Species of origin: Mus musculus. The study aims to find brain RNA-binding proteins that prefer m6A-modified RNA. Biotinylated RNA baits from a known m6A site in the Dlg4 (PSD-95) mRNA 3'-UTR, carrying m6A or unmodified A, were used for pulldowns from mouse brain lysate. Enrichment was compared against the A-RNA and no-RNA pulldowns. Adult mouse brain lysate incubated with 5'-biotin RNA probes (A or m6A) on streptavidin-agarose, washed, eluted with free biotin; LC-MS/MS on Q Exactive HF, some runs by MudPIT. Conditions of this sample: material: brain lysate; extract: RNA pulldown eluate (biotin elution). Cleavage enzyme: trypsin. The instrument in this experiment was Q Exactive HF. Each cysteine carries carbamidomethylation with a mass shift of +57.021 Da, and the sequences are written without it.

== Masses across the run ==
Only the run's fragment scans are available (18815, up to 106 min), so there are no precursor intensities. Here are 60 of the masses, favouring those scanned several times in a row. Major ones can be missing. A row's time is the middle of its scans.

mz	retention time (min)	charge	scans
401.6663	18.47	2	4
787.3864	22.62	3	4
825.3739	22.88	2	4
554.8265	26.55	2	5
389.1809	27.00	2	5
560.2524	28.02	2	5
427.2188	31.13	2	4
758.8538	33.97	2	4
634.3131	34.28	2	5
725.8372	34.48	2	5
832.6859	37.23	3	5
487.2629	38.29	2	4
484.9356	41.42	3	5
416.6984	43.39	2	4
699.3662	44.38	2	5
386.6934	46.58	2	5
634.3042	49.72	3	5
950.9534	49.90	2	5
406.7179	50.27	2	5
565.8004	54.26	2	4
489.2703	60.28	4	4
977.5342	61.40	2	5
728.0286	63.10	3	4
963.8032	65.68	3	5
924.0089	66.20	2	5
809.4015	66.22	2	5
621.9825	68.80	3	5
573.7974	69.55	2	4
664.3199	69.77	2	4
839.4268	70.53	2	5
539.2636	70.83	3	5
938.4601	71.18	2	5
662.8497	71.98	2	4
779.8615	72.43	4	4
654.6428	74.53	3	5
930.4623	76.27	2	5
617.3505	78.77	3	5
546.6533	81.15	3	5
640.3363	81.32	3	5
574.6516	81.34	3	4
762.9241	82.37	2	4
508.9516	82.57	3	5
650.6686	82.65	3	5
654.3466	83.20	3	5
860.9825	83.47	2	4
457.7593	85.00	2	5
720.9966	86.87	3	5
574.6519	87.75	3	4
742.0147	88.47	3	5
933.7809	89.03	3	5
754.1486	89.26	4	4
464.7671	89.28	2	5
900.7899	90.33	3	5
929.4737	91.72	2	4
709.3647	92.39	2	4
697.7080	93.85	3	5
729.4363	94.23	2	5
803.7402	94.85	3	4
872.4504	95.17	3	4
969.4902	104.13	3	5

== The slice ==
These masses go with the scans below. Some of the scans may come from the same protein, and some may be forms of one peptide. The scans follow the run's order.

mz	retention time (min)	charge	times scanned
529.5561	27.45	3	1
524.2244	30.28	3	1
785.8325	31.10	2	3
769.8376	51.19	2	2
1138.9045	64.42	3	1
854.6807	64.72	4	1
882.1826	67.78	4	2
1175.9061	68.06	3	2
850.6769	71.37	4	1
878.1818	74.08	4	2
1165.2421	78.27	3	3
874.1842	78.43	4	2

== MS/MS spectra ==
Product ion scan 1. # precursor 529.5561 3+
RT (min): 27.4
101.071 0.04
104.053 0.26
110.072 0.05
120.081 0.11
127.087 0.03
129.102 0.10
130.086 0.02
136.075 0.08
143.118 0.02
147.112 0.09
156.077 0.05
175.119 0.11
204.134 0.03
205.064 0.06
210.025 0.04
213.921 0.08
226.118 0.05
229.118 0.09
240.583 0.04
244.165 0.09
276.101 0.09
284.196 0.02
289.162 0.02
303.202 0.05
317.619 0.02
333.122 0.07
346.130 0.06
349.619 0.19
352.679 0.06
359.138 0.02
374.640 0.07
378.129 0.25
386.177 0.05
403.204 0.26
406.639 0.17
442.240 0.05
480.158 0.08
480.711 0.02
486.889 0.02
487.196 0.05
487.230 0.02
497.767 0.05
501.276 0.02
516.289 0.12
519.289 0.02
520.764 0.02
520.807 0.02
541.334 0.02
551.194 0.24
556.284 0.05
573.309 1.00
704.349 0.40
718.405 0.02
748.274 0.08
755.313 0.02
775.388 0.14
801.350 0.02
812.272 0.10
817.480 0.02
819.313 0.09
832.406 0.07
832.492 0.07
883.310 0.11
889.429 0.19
Ion assignments:
- 175.12: y1
- 289.16: y2
- 403.20: y3
- 516.29: y4
- 573.31: y5
- 704.35: y6
- 352.68: y6++
- 775.39: y7
- 832.41: y8
- 889.43: y9
- 480.16: b4
- 551.19: b5
- 812.27: b8
- 883.31: b9
- 386.18: y3-NH3
- 556.28: y5-NH3
- 748.27: b8-CH4SO
- 819.31: b9-CH4SO
- 205.06: internal M[Oxidation]G
- 276.10: internal AM[Oxidation]G
- 333.12: internal AM[Oxidation]GG
- 101.07: Q immonium
- 104.05: M immonium
Match: M[Dioxidation]GQMAM[Oxidation]GGAMGINNR
Posterior probability: 50%
Lower-ranked matches: MGQM[Dioxidation]AM[Oxidation]GGAMGINNR 30%; M[Oxidation]GQM[Dioxidation]AMGGAMGINNR 10%

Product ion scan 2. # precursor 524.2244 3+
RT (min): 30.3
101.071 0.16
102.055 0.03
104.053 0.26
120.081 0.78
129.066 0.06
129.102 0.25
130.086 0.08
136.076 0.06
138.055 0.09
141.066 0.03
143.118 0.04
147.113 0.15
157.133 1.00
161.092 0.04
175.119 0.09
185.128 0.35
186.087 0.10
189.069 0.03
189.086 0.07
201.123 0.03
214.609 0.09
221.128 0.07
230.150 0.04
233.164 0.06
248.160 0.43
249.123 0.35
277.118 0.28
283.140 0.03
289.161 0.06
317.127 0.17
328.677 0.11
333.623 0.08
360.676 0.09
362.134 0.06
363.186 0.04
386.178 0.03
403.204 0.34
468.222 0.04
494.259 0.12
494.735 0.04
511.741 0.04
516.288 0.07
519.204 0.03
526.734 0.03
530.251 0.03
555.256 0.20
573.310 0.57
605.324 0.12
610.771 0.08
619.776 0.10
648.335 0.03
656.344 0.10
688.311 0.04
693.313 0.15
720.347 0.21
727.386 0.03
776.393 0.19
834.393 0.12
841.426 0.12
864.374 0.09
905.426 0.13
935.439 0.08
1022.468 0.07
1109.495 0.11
Ion assignments:
- 175.12: y1
- 289.16: y2
- 403.20: y3
- 516.29: y4
- 573.31: y5
- 720.35: y6
- 360.68: y6++
- 905.43: y9
- 526.73: y10++
- 189.07: b2
- 317.13: b3
- 519.20: b5
- 386.18: y3-NH3
- 656.34: y6-CH4SO
- 328.68: y6-CH4SO++
- 727.39: y7-CH4SO
- 841.43: y9-CH4SO
- 494.74: y10-CH4SO++
- 186.09: internal GGA
- 101.07: Q immonium
- 104.05: M immonium
Match: MGQMAM[Oxidation]GGAM[Oxidation]GINNR
Posterior probability: 99%
Lower-ranked matches: nothing close

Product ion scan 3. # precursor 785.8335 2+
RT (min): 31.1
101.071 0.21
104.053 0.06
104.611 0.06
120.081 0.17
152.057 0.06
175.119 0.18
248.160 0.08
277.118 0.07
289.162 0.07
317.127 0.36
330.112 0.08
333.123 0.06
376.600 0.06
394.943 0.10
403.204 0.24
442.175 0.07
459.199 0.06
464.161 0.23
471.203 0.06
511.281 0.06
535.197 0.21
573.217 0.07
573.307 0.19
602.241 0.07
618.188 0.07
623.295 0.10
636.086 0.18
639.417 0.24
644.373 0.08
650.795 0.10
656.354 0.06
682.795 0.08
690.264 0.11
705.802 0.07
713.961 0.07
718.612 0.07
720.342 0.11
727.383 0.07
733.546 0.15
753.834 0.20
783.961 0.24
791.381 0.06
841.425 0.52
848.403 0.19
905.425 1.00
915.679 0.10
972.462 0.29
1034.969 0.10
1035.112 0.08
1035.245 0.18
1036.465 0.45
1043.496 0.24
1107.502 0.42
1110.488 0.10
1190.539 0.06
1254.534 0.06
Same neutral mass as scan 2, in a different charge state. A modification may sit on another residue here, which would move the fragments between the two sites. Shared peaks include scan 2's b3, y1, y2, y3, y5, y6 and y9.
Ion assignments:
- 175.12: y1
- 289.16: y2
- 403.20: y3
- 573.31: y5
- 720.34: y6
- 791.38: y7
- 848.40: y8
- 905.43: y9
- 1036.47: y10
- 1107.50: y11
- 1254.53: y12
- 317.13: b3
- 464.16: b4
- 535.20: b5
- 727.38: y7-CH4SO
- 841.43: y9-CH4SO
- 972.46: y10-CH4SO
- 1043.50: y11-CH4SO
- 1190.54: y12-CH4SO
- 471.20: b5-CH4SO
- 602.24: b6-CH4SO
- 753.83: precursor-CH4SO++
- 333.12: internal GQM[Oxidation]
- 101.07: Q immonium
- 104.05: M immonium
Match: MGQM[Oxidation]AMGGAM[Oxidation]GINNR
Posterior probability: 98%
Lower-ranked matches: nothing close

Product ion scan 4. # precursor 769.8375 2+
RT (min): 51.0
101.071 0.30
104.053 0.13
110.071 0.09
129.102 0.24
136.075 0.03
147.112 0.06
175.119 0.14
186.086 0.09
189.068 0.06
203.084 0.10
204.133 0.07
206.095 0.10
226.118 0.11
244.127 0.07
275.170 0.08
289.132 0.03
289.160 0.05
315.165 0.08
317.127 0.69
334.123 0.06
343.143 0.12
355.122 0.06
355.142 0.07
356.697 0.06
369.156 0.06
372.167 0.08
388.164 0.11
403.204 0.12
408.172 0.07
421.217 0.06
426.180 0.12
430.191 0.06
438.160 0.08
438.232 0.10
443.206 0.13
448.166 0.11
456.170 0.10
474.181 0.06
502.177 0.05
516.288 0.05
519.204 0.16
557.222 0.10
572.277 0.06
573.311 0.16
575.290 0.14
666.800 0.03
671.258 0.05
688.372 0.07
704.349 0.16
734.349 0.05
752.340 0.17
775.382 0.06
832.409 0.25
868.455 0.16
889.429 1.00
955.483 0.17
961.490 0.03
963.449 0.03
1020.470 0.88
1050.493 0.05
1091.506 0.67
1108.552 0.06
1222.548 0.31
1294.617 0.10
Compared with scan 2, this peptide measures about 31.99 Da lighter. The peaks in common include that scan's b2, b3, b5, y1, y2, y3, y4 and y5.
Ion assignments:
- 175.12: y1
- 289.16: y2
- 403.20: y3
- 516.29: y4
- 573.31: y5
- 704.35: y6
- 775.38: y7
- 832.41: y8
- 889.43: y9
- 1020.47: y10
- 1091.51: y11
- 1222.55: y12
- 189.07: b2
- 317.13: b3
- 448.17: b4
- 519.20: b5
- 502.18: b5-NH3
- 289.13: a3
- 186.09: internal GQ
- 203.08: internal MA
- 334.12: internal MAM
- 388.16: internal GQMA
- 101.07: Q immonium
- 104.05: M immonium
Match: MGQMAMGGAMGINNR
Posterior probability: 99%
Lower-ranked matches: nothing close

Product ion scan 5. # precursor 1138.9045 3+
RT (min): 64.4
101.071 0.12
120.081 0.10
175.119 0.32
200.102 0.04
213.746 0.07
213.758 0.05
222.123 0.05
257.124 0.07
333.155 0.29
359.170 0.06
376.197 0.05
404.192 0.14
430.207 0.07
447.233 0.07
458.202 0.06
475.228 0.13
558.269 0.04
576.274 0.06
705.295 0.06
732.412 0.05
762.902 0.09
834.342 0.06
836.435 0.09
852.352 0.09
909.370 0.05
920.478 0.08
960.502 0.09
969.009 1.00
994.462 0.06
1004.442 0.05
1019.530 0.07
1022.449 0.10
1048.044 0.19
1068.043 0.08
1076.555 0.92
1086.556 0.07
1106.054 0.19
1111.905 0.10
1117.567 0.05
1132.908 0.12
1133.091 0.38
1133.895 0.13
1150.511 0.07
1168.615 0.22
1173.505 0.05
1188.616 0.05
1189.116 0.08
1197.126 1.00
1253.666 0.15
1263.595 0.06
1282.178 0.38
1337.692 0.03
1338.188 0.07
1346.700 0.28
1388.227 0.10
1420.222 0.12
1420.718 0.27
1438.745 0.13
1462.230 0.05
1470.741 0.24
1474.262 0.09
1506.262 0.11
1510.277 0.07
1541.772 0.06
Ion assignments:
- 175.12: y1
- 732.41: y6
- 1086.56: y10
- 762.90: y14++
- 836.44: y15++
- 920.48: y17++
- 969.01: y18++
- 1019.53: y19++
- 1048.04: y20++
- 1076.56: y21++
- 1133.09: y22++
- 1168.62: y23++
- 1197.13: y24++
- 1253.67: y25++
- 1282.18: y26++
- 1346.70: y27++
- 1420.22: y28++
- 1470.74: y29++
- 1506.26: y30++
- 1541.77: y31++
- 333.16: b3
- 404.19: b4
- 475.23: b5
- 576.27: b6
- 852.35: b8
- 909.37: b9
- 1022.45: b10
- 1150.51: b12
- 1263.60: b13
- 960.50: y18-NH3++
- 1068.04: y21-NH3++
- 1188.62: y24-NH3++
- 1337.69: y27-H2O++
- 1338.19: y27-NH3++
- 1438.75: y29-CH4SO++
- 1462.23: y29-NH3++
- 1474.26: y30-CH4SO++
- 458.20: b5-NH3
- 558.27: b6-H2O
- 705.30: b7-H2O
- 834.34: b8-H2O
- 1004.44: b10-H2O
- 376.20: a4
- 447.23: a5
- 994.46: a10
- 1117.57: precursor-CH4SO+++
- 1132.91: precursor-H2O+++
- 200.10: internal QA
- 257.12: internal GQA
- 430.21: internal PAFN
- 101.07: Q immonium
- 120.08: F immonium
- 1189.12: y24-NH3++ 13C
- 1420.72: y28++ 13C
Match: FGQAATM[Oxidation]EGIGAIGGTPPAFNRPAPGAEFAPNKR
Posterior probability: 99%
Lower-ranked matches: nothing close

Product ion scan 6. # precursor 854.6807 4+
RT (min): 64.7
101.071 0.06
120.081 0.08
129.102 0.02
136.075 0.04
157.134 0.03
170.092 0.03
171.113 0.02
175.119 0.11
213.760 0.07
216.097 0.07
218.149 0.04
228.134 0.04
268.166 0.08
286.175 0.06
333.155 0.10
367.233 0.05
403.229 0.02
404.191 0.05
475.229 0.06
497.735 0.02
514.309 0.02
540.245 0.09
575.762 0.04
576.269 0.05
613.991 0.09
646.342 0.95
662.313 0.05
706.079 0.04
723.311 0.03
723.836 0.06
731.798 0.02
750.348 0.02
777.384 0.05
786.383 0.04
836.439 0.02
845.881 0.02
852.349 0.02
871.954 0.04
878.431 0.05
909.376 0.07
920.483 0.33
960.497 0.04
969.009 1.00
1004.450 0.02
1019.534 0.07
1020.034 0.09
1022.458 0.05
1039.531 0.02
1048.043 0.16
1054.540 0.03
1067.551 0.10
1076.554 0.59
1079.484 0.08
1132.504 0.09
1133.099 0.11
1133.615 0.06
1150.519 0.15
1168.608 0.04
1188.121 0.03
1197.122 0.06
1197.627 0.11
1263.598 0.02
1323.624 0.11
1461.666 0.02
Ion assignments:
- 175.12: y1
- 514.31: y4
- 836.44: y15++
- 871.95: y16++
- 920.48: y17++
- 613.99: y17+++
- 969.01: y18++
- 646.34: y18+++
- 1019.53: y19++
- 1048.04: y20++
- 1076.55: y21++
- 1133.10: y22++
- 1168.61: y23++
- 1197.12: y24++
- 333.16: b3
- 404.19: b4
- 475.23: b5
- 723.31: b7
- 852.35: b8
- 909.38: b9
- 1022.46: b10
- 1079.48: b11
- 1150.52: b12
- 1263.60: b13
- 960.50: y18-NH3++
- 1039.53: y20-NH3++
- 1067.55: y21-H2O++
- 1188.12: y24-H2O++
- 1004.45: b10-H2O
- 1132.50: b12-H2O
- 1461.67: b16-NH3
- 171.11: internal GI
- 216.10: internal GGT
- 228.13: internal GIG
- 101.07: Q immonium
- 120.08: F immonium
- 1020.03: y19++ 13C
- 1197.63: y24++ 13C
Match: FGQAATM[Oxidation]EGIGAIGGTPPAFNRPAPGAEFAPNKR with an M+1 precursor
Posterior probability: 90%
Lower-ranked matches: nothing close

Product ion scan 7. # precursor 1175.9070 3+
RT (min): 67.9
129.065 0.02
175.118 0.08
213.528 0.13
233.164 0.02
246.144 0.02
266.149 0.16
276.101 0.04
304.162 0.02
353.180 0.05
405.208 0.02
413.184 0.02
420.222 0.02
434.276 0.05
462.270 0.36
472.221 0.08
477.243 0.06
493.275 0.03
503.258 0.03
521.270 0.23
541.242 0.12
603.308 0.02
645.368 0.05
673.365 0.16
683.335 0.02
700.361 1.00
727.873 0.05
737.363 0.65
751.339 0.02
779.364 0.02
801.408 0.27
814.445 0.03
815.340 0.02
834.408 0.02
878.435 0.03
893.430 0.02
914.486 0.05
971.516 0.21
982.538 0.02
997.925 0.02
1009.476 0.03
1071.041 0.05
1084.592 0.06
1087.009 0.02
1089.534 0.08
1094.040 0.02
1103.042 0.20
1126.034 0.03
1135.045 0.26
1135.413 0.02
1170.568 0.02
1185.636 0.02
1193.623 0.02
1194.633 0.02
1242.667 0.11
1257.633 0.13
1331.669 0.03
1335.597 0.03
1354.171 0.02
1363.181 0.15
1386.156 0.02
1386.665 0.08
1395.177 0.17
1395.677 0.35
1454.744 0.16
Ion assignments:
- 175.12: y1
- 304.16: y2
- 405.21: y3
- 603.31: y5
- 700.36: y6
- 801.41: y7
- 914.49: y8
- 971.52: y9
- 1084.59: y10
- 1185.64: y11
- 1242.67: y12
- 1454.74: y14
- 727.87: y14++
- 1009.48: y19++
- 1135.05: y22++
- 1170.57: y23++
- 1395.18: y28++
- 129.07: b2
- 276.10: b3
- 541.24: b6
- 737.36: b8
- 834.41: b9
- 1089.53: b12
- 1257.63: b14
- 683.34: y6-NH3
- 1126.03: y22-H2O++
- 1386.16: y28-H2O++
- 1386.67: y28-NH3++
- 477.24: b6-CH4SO
- 673.37: b8-CH4SO
- 1193.62: b14-CH4SO
- 266.15: internal PPA
- 353.18: internal PPGT
- 413.18: internal AM[Oxidation]PP
- 420.22: internal PAPPG
- 462.27: internal PPAPV
- 521.27: internal PPGTPA
- 1194.63: b14-CH4SO 13C
- 1395.68: y28++ 13C
Match: GAM[Oxidation]PPAPVPPGTPAPPGPATMM[Dioxidation]PDGTLGLTPPTTER
Posterior probability: 50%
Lower-ranked matches: GAM[Oxidation]PPAPVPPGTPAPPGPATM[Dioxidation]MPDGTLGLTPPTTER 40%

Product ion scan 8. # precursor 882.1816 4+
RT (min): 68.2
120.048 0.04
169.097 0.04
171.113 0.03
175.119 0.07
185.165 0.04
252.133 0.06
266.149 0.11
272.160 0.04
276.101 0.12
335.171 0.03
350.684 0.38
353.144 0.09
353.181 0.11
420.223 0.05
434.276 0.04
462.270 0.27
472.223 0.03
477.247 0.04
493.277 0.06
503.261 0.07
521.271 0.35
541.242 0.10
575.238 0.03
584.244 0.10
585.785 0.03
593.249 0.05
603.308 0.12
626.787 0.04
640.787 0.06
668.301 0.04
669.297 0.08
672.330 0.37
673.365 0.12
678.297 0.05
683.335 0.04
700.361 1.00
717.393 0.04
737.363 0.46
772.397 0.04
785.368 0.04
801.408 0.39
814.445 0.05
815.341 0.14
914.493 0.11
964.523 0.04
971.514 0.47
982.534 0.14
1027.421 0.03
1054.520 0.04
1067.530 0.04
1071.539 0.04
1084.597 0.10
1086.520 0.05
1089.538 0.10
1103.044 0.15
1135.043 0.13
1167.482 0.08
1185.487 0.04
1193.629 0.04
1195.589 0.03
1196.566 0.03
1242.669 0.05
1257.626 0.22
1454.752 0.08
Ion assignments:
- 175.12: y1
- 603.31: y5
- 700.36: y6
- 350.68: y6++
- 801.41: y7
- 914.49: y8
- 971.51: y9
- 1084.60: y10
- 1242.67: y12
- 1454.75: y14
- 1086.52: y21++
- 1135.04: y22++
- 276.10: b3
- 541.24: b6
- 737.36: b8
- 1089.54: b12
- 1257.63: b14
- 683.34: y6-NH3
- 477.25: b6-CH4SO
- 673.37: b8-CH4SO
- 1193.63: b14-CH4SO
- 169.10: internal PA
- 171.11: internal LG
- 252.13: internal PPG
- 266.15: internal PPA
- 272.16: internal GTL
- 353.18: internal PPGT
- 420.22: internal PAPPG
- 462.27: internal PPAPV
- 521.27: internal PPGTPA
Match: GAM[Oxidation]PPAPVPPGTPAPPGPATMM[Dioxidation]PDGTLGLTPPTTER
Posterior probability: 20%
Lower-ranked matches: GAM[Oxidation]PPAPVPPGTPAPPGPATM[Dioxidation]MPDGTLGLTPPTTER 20%

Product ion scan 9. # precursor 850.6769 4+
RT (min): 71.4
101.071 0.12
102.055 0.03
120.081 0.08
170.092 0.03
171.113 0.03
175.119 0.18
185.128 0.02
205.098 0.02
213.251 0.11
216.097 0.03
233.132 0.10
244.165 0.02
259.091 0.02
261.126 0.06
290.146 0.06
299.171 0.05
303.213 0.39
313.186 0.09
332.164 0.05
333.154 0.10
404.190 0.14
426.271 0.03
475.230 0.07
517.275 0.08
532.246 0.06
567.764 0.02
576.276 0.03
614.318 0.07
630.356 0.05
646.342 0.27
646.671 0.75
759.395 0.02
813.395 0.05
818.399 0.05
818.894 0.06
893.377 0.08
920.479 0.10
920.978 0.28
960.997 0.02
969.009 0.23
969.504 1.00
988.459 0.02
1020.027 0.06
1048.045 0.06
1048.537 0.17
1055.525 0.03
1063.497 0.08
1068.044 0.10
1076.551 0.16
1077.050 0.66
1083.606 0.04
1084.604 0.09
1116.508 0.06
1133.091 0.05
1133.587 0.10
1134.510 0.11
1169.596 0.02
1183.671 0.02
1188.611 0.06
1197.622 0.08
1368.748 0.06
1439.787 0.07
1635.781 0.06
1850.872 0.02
Ion assignments:
- 175.12: y1
- 303.21: y2
- 920.48: y17++
- 969.01: y18++
- 646.34: y18+++
- 1048.05: y20++
- 1076.55: y21++
- 1133.09: y22++
- 205.10: b2
- 333.15: b3
- 404.19: b4
- 475.23: b5
- 576.28: b6
- 893.38: b9
- 1063.50: b11
- 1134.51: b12
- 1068.04: y21-NH3++
- 1188.61: y24-NH3++
- 988.46: b10-H2O
- 1116.51: b12-H2O
- 216.10: internal GGT
- 299.17: internal GIGA
- 101.07: Q immonium
- 102.06: E immonium
- 120.08: F immonium
- 646.67: y18+++ 13C
- 920.98: y17++ 13C
- 969.50: y18++ 13C
- 1077.05: y21++ 13C
- 1133.59: y22++ 13C
Match: FGQAATMEGIGAIGGTPPAFNRPAPGAEFAPNKR with an M+1 precursor
Posterior probability: 90%
Lower-ranked matches: nothing close

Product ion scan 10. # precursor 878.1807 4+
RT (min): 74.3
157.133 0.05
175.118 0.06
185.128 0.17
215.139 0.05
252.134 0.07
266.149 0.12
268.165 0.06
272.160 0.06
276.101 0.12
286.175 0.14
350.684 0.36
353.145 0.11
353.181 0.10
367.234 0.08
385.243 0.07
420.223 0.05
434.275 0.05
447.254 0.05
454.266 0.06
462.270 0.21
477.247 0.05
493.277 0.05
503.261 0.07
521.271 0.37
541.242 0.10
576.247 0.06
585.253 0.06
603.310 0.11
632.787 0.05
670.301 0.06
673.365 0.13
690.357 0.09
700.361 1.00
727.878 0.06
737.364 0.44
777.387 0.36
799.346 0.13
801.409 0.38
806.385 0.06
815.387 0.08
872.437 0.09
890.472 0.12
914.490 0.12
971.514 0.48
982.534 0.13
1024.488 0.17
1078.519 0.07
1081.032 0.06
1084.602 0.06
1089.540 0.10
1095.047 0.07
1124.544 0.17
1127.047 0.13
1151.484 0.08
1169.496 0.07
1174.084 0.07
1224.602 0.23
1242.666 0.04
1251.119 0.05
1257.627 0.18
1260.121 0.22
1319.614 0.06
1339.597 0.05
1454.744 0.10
Ion assignments:
- 175.12: y1
- 603.31: y5
- 700.36: y6
- 350.68: y6++
- 801.41: y7
- 914.49: y8
- 971.51: y9
- 1084.60: y10
- 1242.67: y12
- 1454.74: y14
- 727.88: y14++
- 1078.52: y21++
- 1127.05: y22++
- 276.10: b3
- 541.24: b6
- 737.36: b8
- 1089.54: b12
- 1257.63: b14
- 1095.05: y22-CH4SO++
- 477.25: b6-CH4SO
- 673.37: b8-CH4SO
- 215.14: internal TL
- 252.13: internal PPG
- 266.15: internal PPA
- 268.17: internal APV
- 272.16: internal GTL
- 353.18: internal PPGT
- 385.24: internal TLGL
- 420.22: internal PAPPG
- 462.27: internal PPAPV
- 521.27: internal PPGTPA
Match: GAM[Oxidation]PPAPVPPGTPAPPGPATMM[Oxidation]PDGTLGLTPPTTER
Posterior probability: 50%
Lower-ranked matches: GAM[Oxidation]PPAPVPPGTPAPPGPATM[Oxidation]MPDGTLGLTPPTTER 40%

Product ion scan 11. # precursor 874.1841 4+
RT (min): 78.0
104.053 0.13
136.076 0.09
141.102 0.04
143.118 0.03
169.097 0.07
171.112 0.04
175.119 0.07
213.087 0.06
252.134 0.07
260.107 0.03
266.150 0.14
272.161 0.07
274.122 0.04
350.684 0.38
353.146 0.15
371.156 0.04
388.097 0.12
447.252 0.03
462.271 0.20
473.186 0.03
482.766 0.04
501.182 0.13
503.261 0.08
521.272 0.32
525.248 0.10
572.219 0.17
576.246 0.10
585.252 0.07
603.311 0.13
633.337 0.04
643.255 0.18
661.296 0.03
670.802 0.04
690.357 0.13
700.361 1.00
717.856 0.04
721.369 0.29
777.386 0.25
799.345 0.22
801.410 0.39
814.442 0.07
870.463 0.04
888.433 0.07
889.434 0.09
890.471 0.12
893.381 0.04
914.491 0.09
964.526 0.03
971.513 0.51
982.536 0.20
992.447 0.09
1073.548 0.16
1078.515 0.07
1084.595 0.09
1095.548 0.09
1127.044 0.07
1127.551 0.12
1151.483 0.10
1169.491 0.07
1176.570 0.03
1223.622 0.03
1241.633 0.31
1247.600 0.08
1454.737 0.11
Ion assignments:
- 175.12: y1
- 603.31: y5
- 700.36: y6
- 350.68: y6++
- 801.41: y7
- 914.49: y8
- 971.51: y9
- 1084.60: y10
- 1454.74: y14
- 1078.52: y21++
- 1127.04: y22++
- 260.11: b3
- 525.25: b6
- 721.37: b8
- 1073.55: b12
- 1241.63: b14
- 1223.62: b14-H2O
- 141.10: internal PA-CO
- 143.12: internal LG-CO
- 169.10: internal PA
- 171.11: internal LG
- 213.09: internal PD
- 252.13: internal PPG
- 266.15: internal PPA
- 272.16: internal GTL
- 371.16: internal PDGT
- 462.27: internal PPAPV
- 521.27: internal PPGTPA
- 104.05: M immonium
- 1127.55: y22++ 13C
Match: GAMPPAPVPPGTPAPPGPATMM[Oxidation]PDGTLGLTPPTTER
Posterior probability: 45%
Lower-ranked matches: GAMPPAPVPPGTPAPPGPATM[Oxidation]MPDGTLGLTPPTTER 45%

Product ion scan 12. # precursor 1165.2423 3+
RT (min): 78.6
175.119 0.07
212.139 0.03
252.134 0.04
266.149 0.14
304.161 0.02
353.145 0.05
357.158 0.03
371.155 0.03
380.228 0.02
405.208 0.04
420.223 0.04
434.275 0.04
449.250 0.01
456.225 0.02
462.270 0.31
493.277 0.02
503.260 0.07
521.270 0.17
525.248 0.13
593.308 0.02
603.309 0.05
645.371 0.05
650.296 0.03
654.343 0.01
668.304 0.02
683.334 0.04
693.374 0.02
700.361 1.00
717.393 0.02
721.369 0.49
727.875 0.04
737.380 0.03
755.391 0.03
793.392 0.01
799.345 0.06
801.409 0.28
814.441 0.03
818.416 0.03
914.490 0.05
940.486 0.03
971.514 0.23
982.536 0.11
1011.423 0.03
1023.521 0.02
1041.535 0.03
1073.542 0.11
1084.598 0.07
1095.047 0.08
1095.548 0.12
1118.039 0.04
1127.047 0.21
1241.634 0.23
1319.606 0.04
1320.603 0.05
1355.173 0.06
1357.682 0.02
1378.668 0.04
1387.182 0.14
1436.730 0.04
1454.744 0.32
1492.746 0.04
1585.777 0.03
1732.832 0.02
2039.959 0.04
Ion assignments:
- 175.12: y1
- 304.16: y2
- 405.21: y3
- 603.31: y5
- 700.36: y6
- 801.41: y7
- 914.49: y8
- 971.51: y9
- 1084.60: y10
- 1357.68: y13
- 1454.74: y14
- 727.88: y14++
- 1585.78: y15
- 793.39: y15++
- 1732.83: y16
- 1127.05: y22++
- 1387.18: y28++
- 357.16: b4
- 525.25: b6
- 721.37: b8
- 818.42: b9
- 1073.54: b12
- 1241.63: b14
- 1492.75: b17
- 2039.96: b22
- 683.33: y6-NH3
- 1095.05: y22-CH4SO++
- 1118.04: y22-H2O++
- 1355.17: y28-CH4SO++
- 1378.67: y28-NH3++
- 693.37: a8
- 252.13: internal PPG
- 266.15: internal PPA
- 371.16: internal PDGT
- 420.22: internal PAPPG
- 462.27: internal PPAPV
- 521.27: internal PPGTPA
- 1095.55: y22-CH4SO++ 13C
Match: GAMPPAPVPPGTPAPPGPATM[Oxidation]MPDGTLGLTPPTTER
Posterior probability: 95%
Lower-ranked matches: nothing close

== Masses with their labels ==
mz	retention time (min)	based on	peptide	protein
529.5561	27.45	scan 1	M[Dioxidation]GQMAM[Oxidation]GGAMGINNR (site uncertain)	Nono
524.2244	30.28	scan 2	MGQMAM[Oxidation]GGAM[Oxidation]GINNR	Nono
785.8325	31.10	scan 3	MGQM[Oxidation]AMGGAM[Oxidation]GINNR	Nono
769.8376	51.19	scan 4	MGQMAMGGAMGINNR	Nono
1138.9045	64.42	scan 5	FGQAATM[Oxidation]EGIGAIGGTPPAFNRPAPGAEFAPNKR	Nono
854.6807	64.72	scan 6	FGQAATM[Oxidation]EGIGAIGGTPPAFNRPAPGAEFAPNKR with an M+1 precursor	Nono
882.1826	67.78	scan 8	GAM[Oxidation]PPAPVPPGTPAPPGPATMM[Dioxidation]PDGTLGLTPPTTER (only a guess)	Nono, if the peptide is right
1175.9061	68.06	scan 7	GAM[Oxidation]PPAPVPPGTPAPPGPATMM[Dioxidation]PDGTLGLTPPTTER (site uncertain)	Nono
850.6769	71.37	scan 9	FGQAATMEGIGAIGGTPPAFNRPAPGAEFAPNKR with an M+1 precursor	Nono
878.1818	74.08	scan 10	GAM[Oxidation]PPAPVPPGTPAPPGPATMM[Oxidation]PDGTLGLTPPTTER (site uncertain)	Nono
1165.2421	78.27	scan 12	GAMPPAPVPPGTPAPPGPATM[Oxidation]MPDGTLGLTPPTTER	Nono
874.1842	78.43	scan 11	GAMPPAPVPPGTPAPPGPATMM[Oxidation]PDGTLGLTPPTTER (site uncertain)	Nono

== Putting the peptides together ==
- Scans 1, 2, 3, 4, 5, 6, 7, 9, 10, 11 and 12: 3 peptides of Non-POU domain-containing octamer-binding protein (Nono, Q99K48). These scans cover residues 386-470 of its 473 residues. Scan 8 may belong here too.